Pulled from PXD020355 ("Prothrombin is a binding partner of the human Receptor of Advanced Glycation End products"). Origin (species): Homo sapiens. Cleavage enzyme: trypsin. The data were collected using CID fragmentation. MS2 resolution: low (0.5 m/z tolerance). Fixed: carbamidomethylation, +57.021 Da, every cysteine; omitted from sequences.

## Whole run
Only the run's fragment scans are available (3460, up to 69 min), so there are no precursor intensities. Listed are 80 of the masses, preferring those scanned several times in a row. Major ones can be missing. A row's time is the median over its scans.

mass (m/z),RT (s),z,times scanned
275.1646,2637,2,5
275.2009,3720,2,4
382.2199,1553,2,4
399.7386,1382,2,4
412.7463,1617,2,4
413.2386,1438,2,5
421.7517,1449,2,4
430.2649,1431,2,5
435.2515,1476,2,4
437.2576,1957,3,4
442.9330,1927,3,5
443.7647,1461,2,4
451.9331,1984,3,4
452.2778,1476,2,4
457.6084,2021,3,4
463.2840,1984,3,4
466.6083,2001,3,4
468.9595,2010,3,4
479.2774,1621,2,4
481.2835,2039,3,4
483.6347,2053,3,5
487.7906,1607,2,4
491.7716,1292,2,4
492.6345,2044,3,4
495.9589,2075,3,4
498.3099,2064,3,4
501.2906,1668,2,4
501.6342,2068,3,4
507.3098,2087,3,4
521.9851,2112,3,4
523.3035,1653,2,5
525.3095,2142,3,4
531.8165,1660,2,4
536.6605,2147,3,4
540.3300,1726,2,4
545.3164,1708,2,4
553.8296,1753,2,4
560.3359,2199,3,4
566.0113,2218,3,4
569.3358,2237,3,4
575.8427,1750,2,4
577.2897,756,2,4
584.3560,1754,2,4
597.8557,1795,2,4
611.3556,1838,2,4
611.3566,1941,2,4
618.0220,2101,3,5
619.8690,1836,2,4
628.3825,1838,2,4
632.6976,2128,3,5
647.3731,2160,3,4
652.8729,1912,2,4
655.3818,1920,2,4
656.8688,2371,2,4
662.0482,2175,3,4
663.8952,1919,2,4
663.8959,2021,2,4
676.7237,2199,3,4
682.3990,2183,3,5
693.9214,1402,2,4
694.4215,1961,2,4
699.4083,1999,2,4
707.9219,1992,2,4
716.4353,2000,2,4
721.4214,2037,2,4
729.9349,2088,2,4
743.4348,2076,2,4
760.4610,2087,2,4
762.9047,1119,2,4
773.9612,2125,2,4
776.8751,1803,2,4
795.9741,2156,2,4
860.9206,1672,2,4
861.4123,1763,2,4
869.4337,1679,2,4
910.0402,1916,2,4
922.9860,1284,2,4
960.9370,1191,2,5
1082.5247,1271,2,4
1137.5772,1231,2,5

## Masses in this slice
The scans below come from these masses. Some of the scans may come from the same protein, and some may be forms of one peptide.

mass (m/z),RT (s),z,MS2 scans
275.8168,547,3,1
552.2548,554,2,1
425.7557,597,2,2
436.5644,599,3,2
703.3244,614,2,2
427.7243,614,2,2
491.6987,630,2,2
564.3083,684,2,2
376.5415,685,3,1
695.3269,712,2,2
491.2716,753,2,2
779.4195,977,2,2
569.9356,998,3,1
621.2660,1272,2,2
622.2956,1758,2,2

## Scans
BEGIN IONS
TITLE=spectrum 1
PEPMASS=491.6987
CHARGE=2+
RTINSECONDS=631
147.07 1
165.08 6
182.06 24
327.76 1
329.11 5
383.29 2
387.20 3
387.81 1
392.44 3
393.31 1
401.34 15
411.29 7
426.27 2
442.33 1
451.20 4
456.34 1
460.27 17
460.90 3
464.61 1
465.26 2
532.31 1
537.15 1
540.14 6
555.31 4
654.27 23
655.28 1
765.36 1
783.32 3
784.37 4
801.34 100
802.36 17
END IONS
Matched peaks: 182.06: y(1) +Y, 329.11: y(2) +F, 411.29: b(4), 540.14: b(5) +E, 654.27: b(6) +N, 801.34: b(7) +F, 401.34: b(7)++, 165.08: y(1)-NH3, 426.27: y(3)-NH3, 555.31: y(4)-NH3, 783.32: b(7)-H2O, 784.37: b(7)-NH3, 655.28: b(6) isotope, 802.36: b(7) isotope
Proposed sequence: HSGEENFY
ID confidence: very strong
Protein: C4b-binding protein alpha chain (C4BPA, P04003)

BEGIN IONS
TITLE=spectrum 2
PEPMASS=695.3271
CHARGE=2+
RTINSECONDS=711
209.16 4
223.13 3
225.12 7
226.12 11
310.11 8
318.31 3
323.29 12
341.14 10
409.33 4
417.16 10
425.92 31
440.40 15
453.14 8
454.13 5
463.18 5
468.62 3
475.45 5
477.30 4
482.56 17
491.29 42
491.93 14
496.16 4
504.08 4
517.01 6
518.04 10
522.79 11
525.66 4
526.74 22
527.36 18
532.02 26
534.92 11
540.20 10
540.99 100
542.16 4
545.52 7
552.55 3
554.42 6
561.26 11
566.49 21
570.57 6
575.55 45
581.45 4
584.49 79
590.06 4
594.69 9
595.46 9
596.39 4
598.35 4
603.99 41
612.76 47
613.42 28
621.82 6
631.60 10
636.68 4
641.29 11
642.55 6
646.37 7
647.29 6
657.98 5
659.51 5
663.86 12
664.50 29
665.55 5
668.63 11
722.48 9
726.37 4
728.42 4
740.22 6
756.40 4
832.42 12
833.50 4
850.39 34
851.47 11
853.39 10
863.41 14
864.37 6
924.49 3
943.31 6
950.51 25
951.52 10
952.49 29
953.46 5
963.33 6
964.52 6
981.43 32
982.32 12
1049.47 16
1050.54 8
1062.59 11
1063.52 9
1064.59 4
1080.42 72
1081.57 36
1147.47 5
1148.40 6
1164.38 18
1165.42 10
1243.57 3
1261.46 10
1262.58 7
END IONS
Matched peaks: 223.13: y(2) +GF, 310.11: y(3) +S, 409.33: y(4) +V, 540.20: y(5) +M, 726.37: y(7) +GE, 863.41: y(8) +H, 950.51: y(9) +S, 1049.47: y(10) +V, 1164.38: y(11) +D, 1261.46: y(12) +P, 631.60: y(12)++, 226.12: b(2) +KP, 341.14: b(3) +D, 440.40: b(4) +V, 527.36: b(5) +S, 664.50: b(6) +H, 850.39: b(8) +GE, 425.92: b(8)++, 981.43: b(9) +M, 491.29: b(9)++, 1080.42: b(10) +V, 540.99: b(10)++, 584.49: b(11)++ +S, 612.76: b(12)++ +G, 1243.57: y(12)-H2O, 209.16: b(2)-NH3, 323.29: b(3)-H2O, 646.37: b(6)-H2O, 832.42: b(8)-H2O, 963.33: b(9)-H2O, 964.52: b(9)-NH3, 1062.59: b(10)-H2O, 665.55: b(6) isotope, 851.47: b(8) isotope, 864.37: y(8) isotope, 951.52: y(9) isotope, 982.32: b(9) isotope, 1050.54: y(10) isotope, 1081.57: b(10) isotope, 1165.42: y(11) isotope, 1262.58: y(12) isotope
Proposed sequence: KPDVSHGEMVSGF
ID confidence: very strong
Protein: C4b-binding protein alpha chain (C4BPA, P04003)

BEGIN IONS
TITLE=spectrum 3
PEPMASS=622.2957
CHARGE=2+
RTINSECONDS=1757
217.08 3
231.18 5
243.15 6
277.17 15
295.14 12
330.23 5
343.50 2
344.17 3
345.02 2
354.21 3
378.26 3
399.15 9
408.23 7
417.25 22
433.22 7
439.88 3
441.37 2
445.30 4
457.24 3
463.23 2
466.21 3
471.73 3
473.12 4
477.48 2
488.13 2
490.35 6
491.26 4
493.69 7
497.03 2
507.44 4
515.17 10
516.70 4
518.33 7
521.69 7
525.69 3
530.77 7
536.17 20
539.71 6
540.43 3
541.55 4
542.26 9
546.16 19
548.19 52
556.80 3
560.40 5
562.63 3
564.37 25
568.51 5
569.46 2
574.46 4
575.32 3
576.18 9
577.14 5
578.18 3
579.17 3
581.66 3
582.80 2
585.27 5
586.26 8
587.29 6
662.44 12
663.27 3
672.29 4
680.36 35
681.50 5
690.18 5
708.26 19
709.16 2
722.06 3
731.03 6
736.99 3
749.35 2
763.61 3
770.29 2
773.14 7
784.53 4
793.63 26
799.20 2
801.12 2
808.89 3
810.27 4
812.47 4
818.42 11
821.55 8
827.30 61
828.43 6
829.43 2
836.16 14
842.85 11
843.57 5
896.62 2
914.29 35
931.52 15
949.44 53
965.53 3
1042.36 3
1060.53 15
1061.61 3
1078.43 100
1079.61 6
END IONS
Matched peaks: 295.14: y(2) +EF, 408.23: y(3) +I, 536.17: y(4) +Q, 680.36: y(6) +GS, 827.30: y(7) +F, 914.29: y(8) +S, 217.08: b(2) +TD, 330.23: b(3) +L, 417.25: b(4) +S, 564.37: b(5) +F, 708.26: b(7) +GS, 836.16: b(8) +Q, 949.44: b(9) +I, 1078.43: b(10) +E, 277.17: y(2)-H2O, 399.15: b(4)-H2O, 546.16: b(5)-H2O, 690.18: b(7)-H2O, 818.42: b(8)-H2O, 931.52: b(9)-H2O, 1060.53: b(10)-H2O, 681.50: y(6) isotope, 709.16: b(7) isotope, 828.43: y(7) isotope, 1061.61: b(10)-H2O isotope, 1079.61: b(10) isotope
Proposed sequence: TDLSFGSQIEF
ID confidence: very strong
Protein: C4b-binding protein alpha chain (C4BPA, P04003)

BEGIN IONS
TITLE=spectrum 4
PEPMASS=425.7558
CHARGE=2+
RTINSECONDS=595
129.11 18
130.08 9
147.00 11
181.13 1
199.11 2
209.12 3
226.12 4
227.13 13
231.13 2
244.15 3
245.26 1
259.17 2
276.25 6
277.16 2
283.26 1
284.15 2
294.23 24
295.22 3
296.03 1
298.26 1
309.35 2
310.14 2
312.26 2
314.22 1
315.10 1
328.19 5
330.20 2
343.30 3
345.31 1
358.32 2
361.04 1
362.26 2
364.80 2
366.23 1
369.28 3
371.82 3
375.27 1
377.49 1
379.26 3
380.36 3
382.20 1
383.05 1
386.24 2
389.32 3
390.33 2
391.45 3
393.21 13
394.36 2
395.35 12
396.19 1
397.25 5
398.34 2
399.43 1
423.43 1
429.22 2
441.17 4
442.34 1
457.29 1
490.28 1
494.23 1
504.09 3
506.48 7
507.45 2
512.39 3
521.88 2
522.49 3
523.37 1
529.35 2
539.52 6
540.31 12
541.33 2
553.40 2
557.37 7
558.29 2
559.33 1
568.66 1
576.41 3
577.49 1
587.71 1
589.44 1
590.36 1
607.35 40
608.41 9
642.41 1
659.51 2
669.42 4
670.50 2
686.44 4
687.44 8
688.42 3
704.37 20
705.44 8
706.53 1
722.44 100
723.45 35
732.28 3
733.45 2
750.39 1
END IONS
Matched peaks: 147.00: y(1) +K, 294.23: y(2) +F, 393.21: y(3) +V, 607.35: y(5) +TI, 722.44: y(6) +D, 244.15: b(2) +KD, 557.37: b(5) +TIV, 704.37: b(6) +F, 129.11: y(1)-H2O, 276.25: y(2)-H2O, 226.12: b(2)-H2O, 227.13: b(2)-NH3, 328.19: b(3)-NH3, 441.17: b(4)-NH3, 540.31: b(5)-NH3, 686.44: b(6)-H2O, 687.44: b(6)-NH3, 529.35: a(5), 394.36: y(3) isotope, 442.34: b(4)-NH3 isotope, 541.33: b(5)-NH3 isotope, 558.29: b(5) isotope, 608.41: y(5) isotope, 688.42: b(6)-NH3 isotope, 705.44: b(6) isotope, 723.45: y(6) isotope
Proposed sequence: KDTIVFK
ID confidence: very strong
Protein: C4b-binding protein alpha chain (C4BPA, P04003)

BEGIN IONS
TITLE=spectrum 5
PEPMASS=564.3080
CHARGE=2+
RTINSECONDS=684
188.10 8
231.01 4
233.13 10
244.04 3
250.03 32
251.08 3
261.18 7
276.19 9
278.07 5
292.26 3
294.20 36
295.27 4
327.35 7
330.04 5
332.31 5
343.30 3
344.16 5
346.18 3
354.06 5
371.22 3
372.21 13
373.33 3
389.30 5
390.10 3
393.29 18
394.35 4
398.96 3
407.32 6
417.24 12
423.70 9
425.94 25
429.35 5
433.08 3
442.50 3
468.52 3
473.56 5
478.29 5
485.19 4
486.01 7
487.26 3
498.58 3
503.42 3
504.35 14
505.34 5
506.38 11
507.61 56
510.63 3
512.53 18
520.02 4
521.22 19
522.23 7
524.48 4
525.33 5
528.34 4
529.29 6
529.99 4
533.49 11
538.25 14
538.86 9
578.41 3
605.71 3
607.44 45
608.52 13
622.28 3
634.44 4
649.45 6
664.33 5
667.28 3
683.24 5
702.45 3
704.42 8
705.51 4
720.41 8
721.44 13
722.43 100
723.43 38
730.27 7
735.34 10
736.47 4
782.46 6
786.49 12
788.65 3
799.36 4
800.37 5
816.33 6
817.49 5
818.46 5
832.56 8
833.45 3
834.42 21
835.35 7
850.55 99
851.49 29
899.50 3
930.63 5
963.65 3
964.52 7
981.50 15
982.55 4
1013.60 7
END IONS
Relative to scan 4, the neutral mass is about 277.10 Da heavier. Recurring here: scan 4's y(2), y(3), y(5) and y(6). Shifted by that mass: scan 4's b(2) to 521.22 (b(4) here), b(5) to 834.42 (b(7) here), b(6) to 981.50 (b(8) here).
Matched peaks: 294.20: y(2) +FK, 393.29: y(3) +V, 506.38: y(4) +I, 607.44: y(5) +T, 722.43: y(6) +D, 850.55: y(7) +K, 425.94: y(7)++, 1013.60: y(8) +Y, 507.61: y(8)++, 278.07: b(2) +NY, 521.22: b(4) +KD, 622.28: b(5) +T, 735.34: b(6) +I, 834.42: b(7) +V, 981.50: b(8) +F, 276.19: y(2)-H2O, 704.42: y(6)-H2O, 832.56: y(7)-H2O, 964.52: b(8)-NH3, 250.03: a(2), 394.35: y(3) isotope, 522.23: b(4) isotope, 608.52: y(5) isotope, 705.51: y(6)-H2O isotope, 723.43: y(6) isotope, 736.47: b(6) isotope, 835.35: b(7) isotope, 851.49: y(7) isotope, 982.55: b(8) isotope
Proposed sequence: NYKDTIVFK
ID confidence: very strong
Protein: C4b-binding protein alpha chain (C4BPA, P04003)

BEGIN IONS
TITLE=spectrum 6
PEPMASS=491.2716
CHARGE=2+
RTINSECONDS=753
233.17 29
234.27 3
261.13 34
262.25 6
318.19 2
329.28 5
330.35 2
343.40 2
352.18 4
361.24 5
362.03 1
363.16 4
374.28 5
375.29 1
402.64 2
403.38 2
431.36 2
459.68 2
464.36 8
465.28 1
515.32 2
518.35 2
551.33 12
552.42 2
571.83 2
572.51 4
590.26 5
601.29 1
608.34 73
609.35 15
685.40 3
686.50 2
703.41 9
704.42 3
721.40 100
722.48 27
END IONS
Matched peaks: 363.16: y(3) +TSR, 464.36: y(4) +T, 551.33: y(5) +S, 608.34: y(6) +G, 721.40: y(7) +I, 361.24: y(7)++, 261.13: b(2) +FL, 374.28: b(3) +I, 590.26: y(6)-H2O, 703.41: y(7)-H2O, 233.17: a(2), 403.38: a(4), 375.29: b(3) isotope, 465.28: y(4) isotope, 552.42: y(5) isotope, 609.35: y(6) isotope, 722.48: y(7) isotope
Proposed sequence: FLIGSTTSR
ID confidence: very strong
Protein: C4b-binding protein alpha chain (C4BPA, P04003)

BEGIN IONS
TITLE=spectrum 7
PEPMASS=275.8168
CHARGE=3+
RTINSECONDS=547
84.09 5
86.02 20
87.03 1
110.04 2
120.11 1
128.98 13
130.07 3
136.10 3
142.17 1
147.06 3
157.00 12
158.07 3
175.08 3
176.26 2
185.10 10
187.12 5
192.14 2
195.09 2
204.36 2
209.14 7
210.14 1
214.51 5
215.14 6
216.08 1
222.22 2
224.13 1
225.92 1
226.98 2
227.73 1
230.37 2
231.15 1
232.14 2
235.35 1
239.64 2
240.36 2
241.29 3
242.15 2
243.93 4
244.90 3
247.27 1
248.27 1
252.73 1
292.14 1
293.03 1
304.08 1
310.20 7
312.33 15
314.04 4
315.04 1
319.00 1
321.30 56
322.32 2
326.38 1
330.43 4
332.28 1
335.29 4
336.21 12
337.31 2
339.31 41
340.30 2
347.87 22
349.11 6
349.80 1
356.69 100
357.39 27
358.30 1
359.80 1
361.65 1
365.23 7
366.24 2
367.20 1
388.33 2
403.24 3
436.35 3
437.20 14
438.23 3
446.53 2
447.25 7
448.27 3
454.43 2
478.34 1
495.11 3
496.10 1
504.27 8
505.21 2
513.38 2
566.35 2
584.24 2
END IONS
Matched peaks: 147.06: y(1) +K, 310.20: y(2) +Y, 447.25: y(3) +H, 504.27: y(4) +G, 321.30: y(5)++ +H, 356.69: y(6)++ +A, 185.10: b(2) +IA, 128.98: y(1)-H2O, 157.00: a(2), 86.02: L/I immonium, 110.04: H immonium, 136.10: Y immonium, 448.27: y(3) isotope, 505.21: y(4) isotope
Proposed sequence: IAHGHYK
ID confidence: very strong
Protein: C4b-binding protein alpha chain (C4BPA, P04003)

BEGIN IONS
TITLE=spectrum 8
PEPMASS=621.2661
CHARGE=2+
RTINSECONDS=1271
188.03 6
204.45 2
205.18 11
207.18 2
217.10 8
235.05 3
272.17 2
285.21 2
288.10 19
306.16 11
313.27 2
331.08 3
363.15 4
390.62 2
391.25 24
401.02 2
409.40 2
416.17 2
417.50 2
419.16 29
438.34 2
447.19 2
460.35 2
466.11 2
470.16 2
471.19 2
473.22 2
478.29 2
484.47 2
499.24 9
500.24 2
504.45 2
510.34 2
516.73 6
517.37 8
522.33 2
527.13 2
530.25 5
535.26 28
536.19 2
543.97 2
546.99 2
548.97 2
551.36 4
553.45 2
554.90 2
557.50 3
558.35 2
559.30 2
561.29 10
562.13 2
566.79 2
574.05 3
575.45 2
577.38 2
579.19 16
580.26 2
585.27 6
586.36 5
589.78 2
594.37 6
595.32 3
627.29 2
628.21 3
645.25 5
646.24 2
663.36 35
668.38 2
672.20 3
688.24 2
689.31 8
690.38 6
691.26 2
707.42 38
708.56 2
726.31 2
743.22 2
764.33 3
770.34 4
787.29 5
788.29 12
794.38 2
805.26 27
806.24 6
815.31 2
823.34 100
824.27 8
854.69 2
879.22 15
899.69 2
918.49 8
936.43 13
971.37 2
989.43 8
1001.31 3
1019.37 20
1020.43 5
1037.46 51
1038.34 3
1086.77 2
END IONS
Matched peaks: 205.18: y(1) +W, 363.15: y(3) +GT, 535.26: y(5) +GD, 663.36: y(6) +Q, 823.34: y(7) +C, 235.05: b(2) +FS, 419.16: b(4) +AI, 579.19: b(5) +C, 707.42: b(6) +Q, 764.33: b(7) +G, 1037.46: b(10) +DGT, 645.25: y(6)-H2O, 805.26: y(7)-H2O, 989.43: y(9)-H2O, 217.10: b(2)-H2O, 561.29: b(5)-H2O, 689.31: b(6)-H2O, 1019.37: b(10)-H2O, 207.18: a(2), 391.25: a(4), 288.10: b(3)-H2O or y(2)-H2O, 306.16: y(2) or b(3), 918.49: b(9)-H2O or y(8)-H2O, 936.43: y(8) or b(9), 536.19: y(5) isotope, 562.13: b(5)-H2O isotope, 580.26: b(5) isotope, 708.56: b(6) isotope, 824.27: y(7) isotope, 1038.34: b(10) isotope
Proposed sequence: FSAICQGDGTW
ID confidence: very strong
Protein: C4b-binding protein alpha chain (C4BPA, P04003)

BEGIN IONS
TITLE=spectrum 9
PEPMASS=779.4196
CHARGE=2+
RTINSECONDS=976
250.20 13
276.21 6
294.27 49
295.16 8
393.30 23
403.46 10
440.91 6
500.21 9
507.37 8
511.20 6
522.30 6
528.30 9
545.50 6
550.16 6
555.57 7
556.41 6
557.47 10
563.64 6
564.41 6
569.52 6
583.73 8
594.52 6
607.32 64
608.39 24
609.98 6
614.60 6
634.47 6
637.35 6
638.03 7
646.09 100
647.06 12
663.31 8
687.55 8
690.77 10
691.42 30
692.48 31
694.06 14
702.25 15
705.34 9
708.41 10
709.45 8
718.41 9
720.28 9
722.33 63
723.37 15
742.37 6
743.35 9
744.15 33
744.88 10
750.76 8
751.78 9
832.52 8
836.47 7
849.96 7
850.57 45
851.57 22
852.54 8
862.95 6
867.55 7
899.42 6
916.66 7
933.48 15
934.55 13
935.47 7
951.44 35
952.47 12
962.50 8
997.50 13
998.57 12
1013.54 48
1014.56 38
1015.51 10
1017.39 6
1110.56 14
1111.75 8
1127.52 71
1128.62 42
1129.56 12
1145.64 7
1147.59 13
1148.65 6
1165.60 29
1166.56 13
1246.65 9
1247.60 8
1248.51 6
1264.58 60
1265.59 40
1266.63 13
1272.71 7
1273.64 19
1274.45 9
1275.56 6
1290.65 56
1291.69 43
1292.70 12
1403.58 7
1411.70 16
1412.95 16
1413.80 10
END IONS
Compared with scan 5, the neutral mass is about 430.22 Da heavier. Recurring here: scan 5's y(2), y(3), y(5), y(6), y(7), y(8) and y(8)++. Moved by the same mass: that scan's b(2) to 708.41 (b(6) here), b(4) to 951.44 (b(8) here), b(6) to 1165.60 (b(10) here), b(7) to 1264.58 (b(11) here), b(8) to 1411.70 (b(12) here).
Matched peaks: 294.27: y(2) +FK, 393.30: y(3) +V, 607.32: y(5) +TI, 722.33: y(6) +D, 850.57: y(7) +K, 1013.54: y(8) +Y, 507.37: y(8)++, 1127.52: y(9) +N, 564.41: y(9)++, 1290.65: y(10) +Y, 646.09: y(10)++, 708.41: b(6), 836.47: b(7) +K, 951.44: b(8) +D, 1165.60: b(10) +TI, 1264.58: b(11) +V, 1411.70: b(12) +F, 276.21: y(2)-H2O, 705.34: y(6)-NH3, 832.52: y(7)-H2O, 1110.56: y(9)-NH3, 1272.71: y(10)-H2O, 1273.64: y(10)-NH3, 250.20: b(3)-H2O, 528.30: b(5)-NH3, 933.48: b(8)-H2O, 1147.59: b(10)-H2O, 1246.65: b(11)-H2O, 608.39: y(5) isotope, 723.37: y(6) isotope, 851.57: y(7) isotope, 952.47: b(8) isotope, 1014.56: y(8) isotope, 1111.75: y(9)-NH3 isotope, 1128.62: y(9) isotope, 1166.56: b(10) isotope, 1265.59: b(11) isotope, 1274.45: y(10)-NH3 isotope, 1291.69: y(10) isotope
Proposed sequence: GPIYNYKDTIVFK
ID confidence: very strong
Protein: C4b-binding protein alpha chain (C4BPA, P04003)

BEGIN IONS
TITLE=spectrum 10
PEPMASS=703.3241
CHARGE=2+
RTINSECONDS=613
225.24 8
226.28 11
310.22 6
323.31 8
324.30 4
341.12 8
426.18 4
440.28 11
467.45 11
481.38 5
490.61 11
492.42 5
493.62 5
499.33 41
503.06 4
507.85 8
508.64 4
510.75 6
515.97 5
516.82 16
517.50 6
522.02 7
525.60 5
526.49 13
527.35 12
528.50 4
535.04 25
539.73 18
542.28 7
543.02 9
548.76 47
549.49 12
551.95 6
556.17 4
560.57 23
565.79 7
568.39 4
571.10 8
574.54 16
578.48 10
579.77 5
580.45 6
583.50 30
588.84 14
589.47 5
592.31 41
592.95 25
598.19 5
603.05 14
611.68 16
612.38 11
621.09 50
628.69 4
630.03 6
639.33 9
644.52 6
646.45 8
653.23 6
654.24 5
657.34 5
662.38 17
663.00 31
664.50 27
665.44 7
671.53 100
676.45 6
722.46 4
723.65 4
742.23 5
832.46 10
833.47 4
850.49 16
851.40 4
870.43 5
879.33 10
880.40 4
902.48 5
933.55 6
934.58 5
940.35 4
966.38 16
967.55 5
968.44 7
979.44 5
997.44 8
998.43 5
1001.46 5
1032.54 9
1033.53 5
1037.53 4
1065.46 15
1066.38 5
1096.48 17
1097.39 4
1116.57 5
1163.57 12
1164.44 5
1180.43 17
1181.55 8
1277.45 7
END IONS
Relative to scan 2, this peptide measures about 15.99 Da heavier. The peaks in common include scan 2's b(2), b(3), b(4), b(6), b(8) and y(3). Moved by the same mass, divided by the ion's charge: scan 2's b(9) to 997.44, b(10) to 1096.48, b(10)++ to 548.76, b(11)++ to 592.31, b(12)++ to 621.09.
Matched peaks: 310.22: y(3) +SGF, 556.17: y(5) +M[+15.9949]V, 742.23: y(7) +GE, 879.33: y(8) +H, 966.38: y(9) +S, 1065.46: y(10) +V, 1180.43: y(11) +D, 1277.45: y(12) +P, 639.33: y(12)++, 226.28: b(2) +KP, 341.12: b(3) +D, 440.28: b(4) +V, 664.50: b(6) +SH, 850.49: b(8) +GE, 997.44: b(9) +M[+15.9949], 1096.48: b(10) +V, 548.76: b(10)++, 592.31: b(11)++ +S, 621.09: b(12)++ +G, 323.31: b(3)-H2O, 646.45: b(6)-H2O, 832.46: b(8)-H2O, 979.44: b(9)-H2O, 583.50: b(11)-H2O++, 499.33: b(9)++ or a(5), 665.44: b(6) isotope, 851.40: b(8) isotope, 880.40: y(8) isotope, 967.55: y(9) isotope, 998.43: b(9) isotope, 1066.38: y(10) isotope, 1097.39: b(10) isotope, 1181.55: y(11) isotope
Proposed sequence: KPDVSHGEM[+15.9949]VSGF
ID confidence: very strong
Protein: C4b-binding protein alpha chain (C4BPA, P04003)

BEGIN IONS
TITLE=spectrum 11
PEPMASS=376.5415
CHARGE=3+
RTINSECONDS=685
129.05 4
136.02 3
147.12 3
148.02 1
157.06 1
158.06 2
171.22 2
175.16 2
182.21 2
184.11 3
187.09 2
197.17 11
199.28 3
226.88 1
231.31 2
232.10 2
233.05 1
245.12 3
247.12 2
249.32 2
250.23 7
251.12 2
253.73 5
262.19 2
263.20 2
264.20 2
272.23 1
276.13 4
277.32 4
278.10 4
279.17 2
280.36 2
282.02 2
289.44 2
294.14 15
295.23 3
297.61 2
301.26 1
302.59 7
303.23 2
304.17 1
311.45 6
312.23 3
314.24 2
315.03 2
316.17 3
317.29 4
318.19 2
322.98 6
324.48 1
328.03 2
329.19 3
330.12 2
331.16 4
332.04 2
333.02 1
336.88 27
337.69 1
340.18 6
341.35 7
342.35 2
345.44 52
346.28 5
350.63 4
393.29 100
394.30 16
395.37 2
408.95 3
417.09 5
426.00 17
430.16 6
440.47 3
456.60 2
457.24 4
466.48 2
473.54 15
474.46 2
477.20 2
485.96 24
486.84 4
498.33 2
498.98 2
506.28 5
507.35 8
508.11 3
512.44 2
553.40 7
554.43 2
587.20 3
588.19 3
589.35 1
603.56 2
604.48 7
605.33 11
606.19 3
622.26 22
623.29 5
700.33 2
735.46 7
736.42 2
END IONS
The same neutral mass as scan 5, at another charge and at about the same time. Recurring here: scan 5's b(5), b(6), y(2), y(3), y(4), y(7)++ and y(8)++.
Matched peaks: 147.12: y(1) +K, 294.14: y(2) +F, 393.29: y(3) +V, 197.17: y(3)++, 506.28: y(4) +I, 426.00: y(7)++ +KDT, 507.35: y(8)++ +Y, 622.26: b(5), 735.46: b(6) +I, 605.33: b(5)-NH3, 136.02: Y immonium, 394.30: y(3) isotope, 606.19: b(5)-NH3 isotope, 623.29: b(5) isotope, 736.42: b(6) isotope
Proposed sequence: NYKDTIVFK
ID confidence: very strong
Protein: C4b-binding protein alpha chain (C4BPA, P04003)

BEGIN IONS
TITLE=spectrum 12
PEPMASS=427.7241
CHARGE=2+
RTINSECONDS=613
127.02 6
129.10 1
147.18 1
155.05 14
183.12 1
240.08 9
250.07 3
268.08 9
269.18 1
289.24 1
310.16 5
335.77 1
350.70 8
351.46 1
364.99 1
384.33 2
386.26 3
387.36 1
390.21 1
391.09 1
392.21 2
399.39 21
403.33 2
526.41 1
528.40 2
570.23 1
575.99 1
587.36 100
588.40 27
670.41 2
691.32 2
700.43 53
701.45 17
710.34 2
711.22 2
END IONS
Relative to scan 9, this peptide measures about 703.39 Da lighter. Shifted by that mass: that scan's y(7) to 147.18 (y(1) here), y(8) to 310.16 (y(2) here), y(10) to 587.36 (y(4) here).
Matched peaks: 147.18: y(1) +K, 310.16: y(2) +Y, 587.36: y(4) +YN, 700.43: y(5) +I, 350.70: y(5)++, 399.39: y(6)++ +P, 155.05: b(2) +GP, 268.08: b(3) +I, 250.07: b(3)-H2O, 528.40: b(5)-NH3, 127.02: a(2), 240.08: a(3), 588.40: y(4) isotope, 701.45: y(5) isotope
Proposed sequence: GPIYNYK
ID confidence: very strong
Protein: C4b-binding protein alpha chain (C4BPA, P04003)

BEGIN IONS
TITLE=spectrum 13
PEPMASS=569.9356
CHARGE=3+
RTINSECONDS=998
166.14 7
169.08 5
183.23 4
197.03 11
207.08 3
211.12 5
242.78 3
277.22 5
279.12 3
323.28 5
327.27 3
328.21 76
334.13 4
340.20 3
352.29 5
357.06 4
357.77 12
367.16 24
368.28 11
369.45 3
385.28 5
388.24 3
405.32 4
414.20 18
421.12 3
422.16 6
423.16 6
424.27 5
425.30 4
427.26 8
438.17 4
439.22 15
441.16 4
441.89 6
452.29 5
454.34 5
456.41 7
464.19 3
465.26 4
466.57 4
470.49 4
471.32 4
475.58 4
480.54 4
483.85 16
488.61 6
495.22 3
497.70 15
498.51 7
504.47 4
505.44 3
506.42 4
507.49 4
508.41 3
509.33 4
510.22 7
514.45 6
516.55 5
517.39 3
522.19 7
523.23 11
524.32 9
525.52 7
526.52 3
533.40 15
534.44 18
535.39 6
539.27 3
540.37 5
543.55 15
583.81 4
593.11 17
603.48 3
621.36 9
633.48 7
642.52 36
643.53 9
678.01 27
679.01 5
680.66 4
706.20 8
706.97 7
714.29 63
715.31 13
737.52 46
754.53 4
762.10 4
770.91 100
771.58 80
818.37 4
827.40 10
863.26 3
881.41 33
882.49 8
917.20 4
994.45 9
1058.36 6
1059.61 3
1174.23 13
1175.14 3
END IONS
Matched peaks: 422.16: y(3) +CDK, 714.29: y(5) +YE, 357.77: y(5)++, 827.40: y(6) +I, 414.20: y(6)++, 737.52: y(11)++, 510.22: b(4), 881.41: b(7) +EEI, 994.45: b(8) +I, 497.70: b(8)++, 621.36: b(5)-H2O, 207.08: a(2), 715.31: y(5) isotope, 882.49: b(7) isotope
Proposed sequence: SFFKEEIIYECDK
ID confidence: very strong
Protein: C4b-binding protein alpha chain (C4BPA, P04003)

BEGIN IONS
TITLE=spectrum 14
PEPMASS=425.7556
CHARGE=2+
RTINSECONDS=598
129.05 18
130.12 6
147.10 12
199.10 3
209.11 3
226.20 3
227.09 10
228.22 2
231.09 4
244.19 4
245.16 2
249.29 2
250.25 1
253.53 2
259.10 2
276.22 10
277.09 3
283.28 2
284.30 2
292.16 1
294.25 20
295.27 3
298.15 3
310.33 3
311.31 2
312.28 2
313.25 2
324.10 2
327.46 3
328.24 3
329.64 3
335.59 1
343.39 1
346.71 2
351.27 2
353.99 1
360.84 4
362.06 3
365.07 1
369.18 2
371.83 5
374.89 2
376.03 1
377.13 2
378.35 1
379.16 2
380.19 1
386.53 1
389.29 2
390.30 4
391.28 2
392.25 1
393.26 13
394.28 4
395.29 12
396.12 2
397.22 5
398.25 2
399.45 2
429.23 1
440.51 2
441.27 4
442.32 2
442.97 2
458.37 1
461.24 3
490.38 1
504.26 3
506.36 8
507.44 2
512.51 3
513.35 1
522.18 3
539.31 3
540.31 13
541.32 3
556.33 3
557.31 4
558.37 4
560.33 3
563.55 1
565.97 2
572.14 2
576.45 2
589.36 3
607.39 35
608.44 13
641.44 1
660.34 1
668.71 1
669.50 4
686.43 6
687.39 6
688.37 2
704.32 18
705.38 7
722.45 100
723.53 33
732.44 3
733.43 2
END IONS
Same precursor as scan 4 and at about the same time. The peaks in common include that scan's b(2), b(5), b(6), y(1), y(2), y(3), y(5) and y(6).
Matched peaks: 147.10: y(1) +K, 294.25: y(2) +F, 393.26: y(3) +V, 506.36: y(4) +I, 607.39: y(5) +T, 722.45: y(6) +D, 244.19: b(2) +KD, 557.31: b(5) +TIV, 704.32: b(6) +F, 129.05: y(1)-H2O, 276.22: y(2)-H2O, 589.36: y(5)-H2O, 226.20: b(2)-H2O, 227.09: b(2)-NH3, 328.24: b(3)-NH3, 441.27: b(4)-NH3, 539.31: b(5)-H2O, 540.31: b(5)-NH3, 686.43: b(6)-H2O, 687.39: b(6)-NH3, 394.28: y(3) isotope, 507.44: y(4) isotope, 541.32: b(5)-NH3 isotope, 608.44: y(5) isotope, 688.37: b(6)-NH3 isotope, 723.53: y(6) isotope
Proposed sequence: KDTIVFK
ID confidence: very strong
Protein: C4b-binding protein alpha chain (C4BPA, P04003)

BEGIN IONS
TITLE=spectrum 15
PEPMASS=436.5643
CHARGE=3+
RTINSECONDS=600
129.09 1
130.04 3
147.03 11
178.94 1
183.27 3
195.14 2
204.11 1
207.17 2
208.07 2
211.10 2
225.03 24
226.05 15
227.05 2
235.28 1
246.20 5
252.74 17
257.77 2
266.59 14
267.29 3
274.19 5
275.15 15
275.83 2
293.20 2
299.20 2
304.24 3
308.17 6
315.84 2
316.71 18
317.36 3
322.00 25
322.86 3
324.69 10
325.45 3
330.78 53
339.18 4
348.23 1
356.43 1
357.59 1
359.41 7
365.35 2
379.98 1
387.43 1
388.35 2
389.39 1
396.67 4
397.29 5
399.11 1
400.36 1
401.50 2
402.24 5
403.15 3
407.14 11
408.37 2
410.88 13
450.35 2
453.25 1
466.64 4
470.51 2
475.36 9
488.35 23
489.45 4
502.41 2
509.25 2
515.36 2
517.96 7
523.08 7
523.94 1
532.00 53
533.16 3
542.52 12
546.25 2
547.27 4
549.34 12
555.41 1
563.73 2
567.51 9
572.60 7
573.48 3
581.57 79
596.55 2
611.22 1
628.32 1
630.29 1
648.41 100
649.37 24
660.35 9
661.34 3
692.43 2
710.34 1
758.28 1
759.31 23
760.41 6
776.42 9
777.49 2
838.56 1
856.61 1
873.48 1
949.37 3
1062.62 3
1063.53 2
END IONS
Matched peaks: 147.03: y(1) +K, 246.20: y(2) +V, 359.41: y(3) +I, 488.35: y(4) +E, 648.41: y(5) +C, 324.69: y(5)++, 776.42: y(6) +Q, 542.52: y(9)++ +PLP, 225.03: b(2) +SH, 266.59: b(5)++ +PLP, 660.35: b(6) +Q, 330.78: b(6)++, 410.88: b(7)++ +C, 949.37: b(8) +E, 475.36: b(8)++, 1062.62: b(9) +I, 532.00: b(9)++, 581.57: b(10)++ +V, 130.04: y(1)-NH3, 759.31: y(6)-NH3, 407.14: a(4), 489.45: y(4) isotope, 649.37: y(5) isotope, 661.34: b(6) isotope, 760.41: y(6)-NH3 isotope, 777.49: y(6) isotope, 1063.53: b(9) isotope
Proposed sequence: SHPLPQCEIVK
ID confidence: very strong
Protein: C4b-binding protein alpha chain (C4BPA, P04003)

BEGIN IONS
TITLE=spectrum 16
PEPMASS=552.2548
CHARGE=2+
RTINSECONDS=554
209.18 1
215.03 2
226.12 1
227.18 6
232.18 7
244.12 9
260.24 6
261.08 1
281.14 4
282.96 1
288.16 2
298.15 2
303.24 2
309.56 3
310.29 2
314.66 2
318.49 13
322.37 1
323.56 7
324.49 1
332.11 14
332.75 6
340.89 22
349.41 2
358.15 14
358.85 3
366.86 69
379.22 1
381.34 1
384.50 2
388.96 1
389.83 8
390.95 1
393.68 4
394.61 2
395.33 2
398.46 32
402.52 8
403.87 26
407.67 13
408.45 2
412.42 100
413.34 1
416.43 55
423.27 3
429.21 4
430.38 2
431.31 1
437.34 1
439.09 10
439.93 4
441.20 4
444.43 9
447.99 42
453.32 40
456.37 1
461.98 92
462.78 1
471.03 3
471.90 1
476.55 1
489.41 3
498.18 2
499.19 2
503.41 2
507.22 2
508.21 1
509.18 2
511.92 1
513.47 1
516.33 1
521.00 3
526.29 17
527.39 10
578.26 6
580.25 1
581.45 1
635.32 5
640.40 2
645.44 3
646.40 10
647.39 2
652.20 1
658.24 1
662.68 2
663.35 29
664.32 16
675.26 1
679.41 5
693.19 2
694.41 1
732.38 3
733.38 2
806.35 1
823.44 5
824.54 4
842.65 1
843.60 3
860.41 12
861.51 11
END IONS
Matched peaks: 281.14: y(2) +VY, 441.20: y(3) +C, 578.26: y(4) +H, 860.41: y(7) +PAN, 244.12: b(2) +SR, 526.29: b(5) +PAN, 663.35: b(6) +H, 823.44: b(7) +C, 461.98: b(8)++ +V, 423.27: y(3)-H2O, 227.18: b(2)-NH3, 645.44: b(6)-H2O, 646.40: b(6)-NH3, 635.32: a(6), 412.42: b(7)++ or b(4), 647.39: b(6)-NH3 isotope, 664.32: b(6) isotope, 824.54: b(7) isotope
Proposed sequence: SRPANHCVY
ID confidence: very strong
Protein: C4b-binding protein alpha chain (C4BPA, P04003)

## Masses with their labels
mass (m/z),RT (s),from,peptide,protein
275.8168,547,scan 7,IAHGHYK,C4BPA
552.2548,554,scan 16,SRPANHCVY,C4BPA
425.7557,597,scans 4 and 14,KDTIVFK,C4BPA
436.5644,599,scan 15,SHPLPQCEIVK,C4BPA
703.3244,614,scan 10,KPDVSHGEM[+15.9949]VSGF,C4BPA
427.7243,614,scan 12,GPIYNYK,C4BPA
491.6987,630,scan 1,HSGEENFY,C4BPA
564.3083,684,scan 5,NYKDTIVFK,C4BPA
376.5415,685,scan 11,NYKDTIVFK,C4BPA
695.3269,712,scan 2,KPDVSHGEMVSGF,C4BPA
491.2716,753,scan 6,FLIGSTTSR,C4BPA
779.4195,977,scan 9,GPIYNYKDTIVFK,C4BPA
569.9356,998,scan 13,SFFKEEIIYECDK,C4BPA
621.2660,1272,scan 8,FSAICQGDGTW,C4BPA
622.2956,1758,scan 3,TDLSFGSQIEF,C4BPA

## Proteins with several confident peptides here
- Scans 1, 2, 3, 4, 5, 6, 7, 8, 9, 10, 11, 12, 13, 14, 15 and 16: 13 peptides of C4b-binding protein alpha chain (C4BPA, P04003). These scans cover residues 128-138, 145-153, 164-174, 186-193, 241-266, 381-389, 405-415, 432-438 and 444-456 of its 597 residues.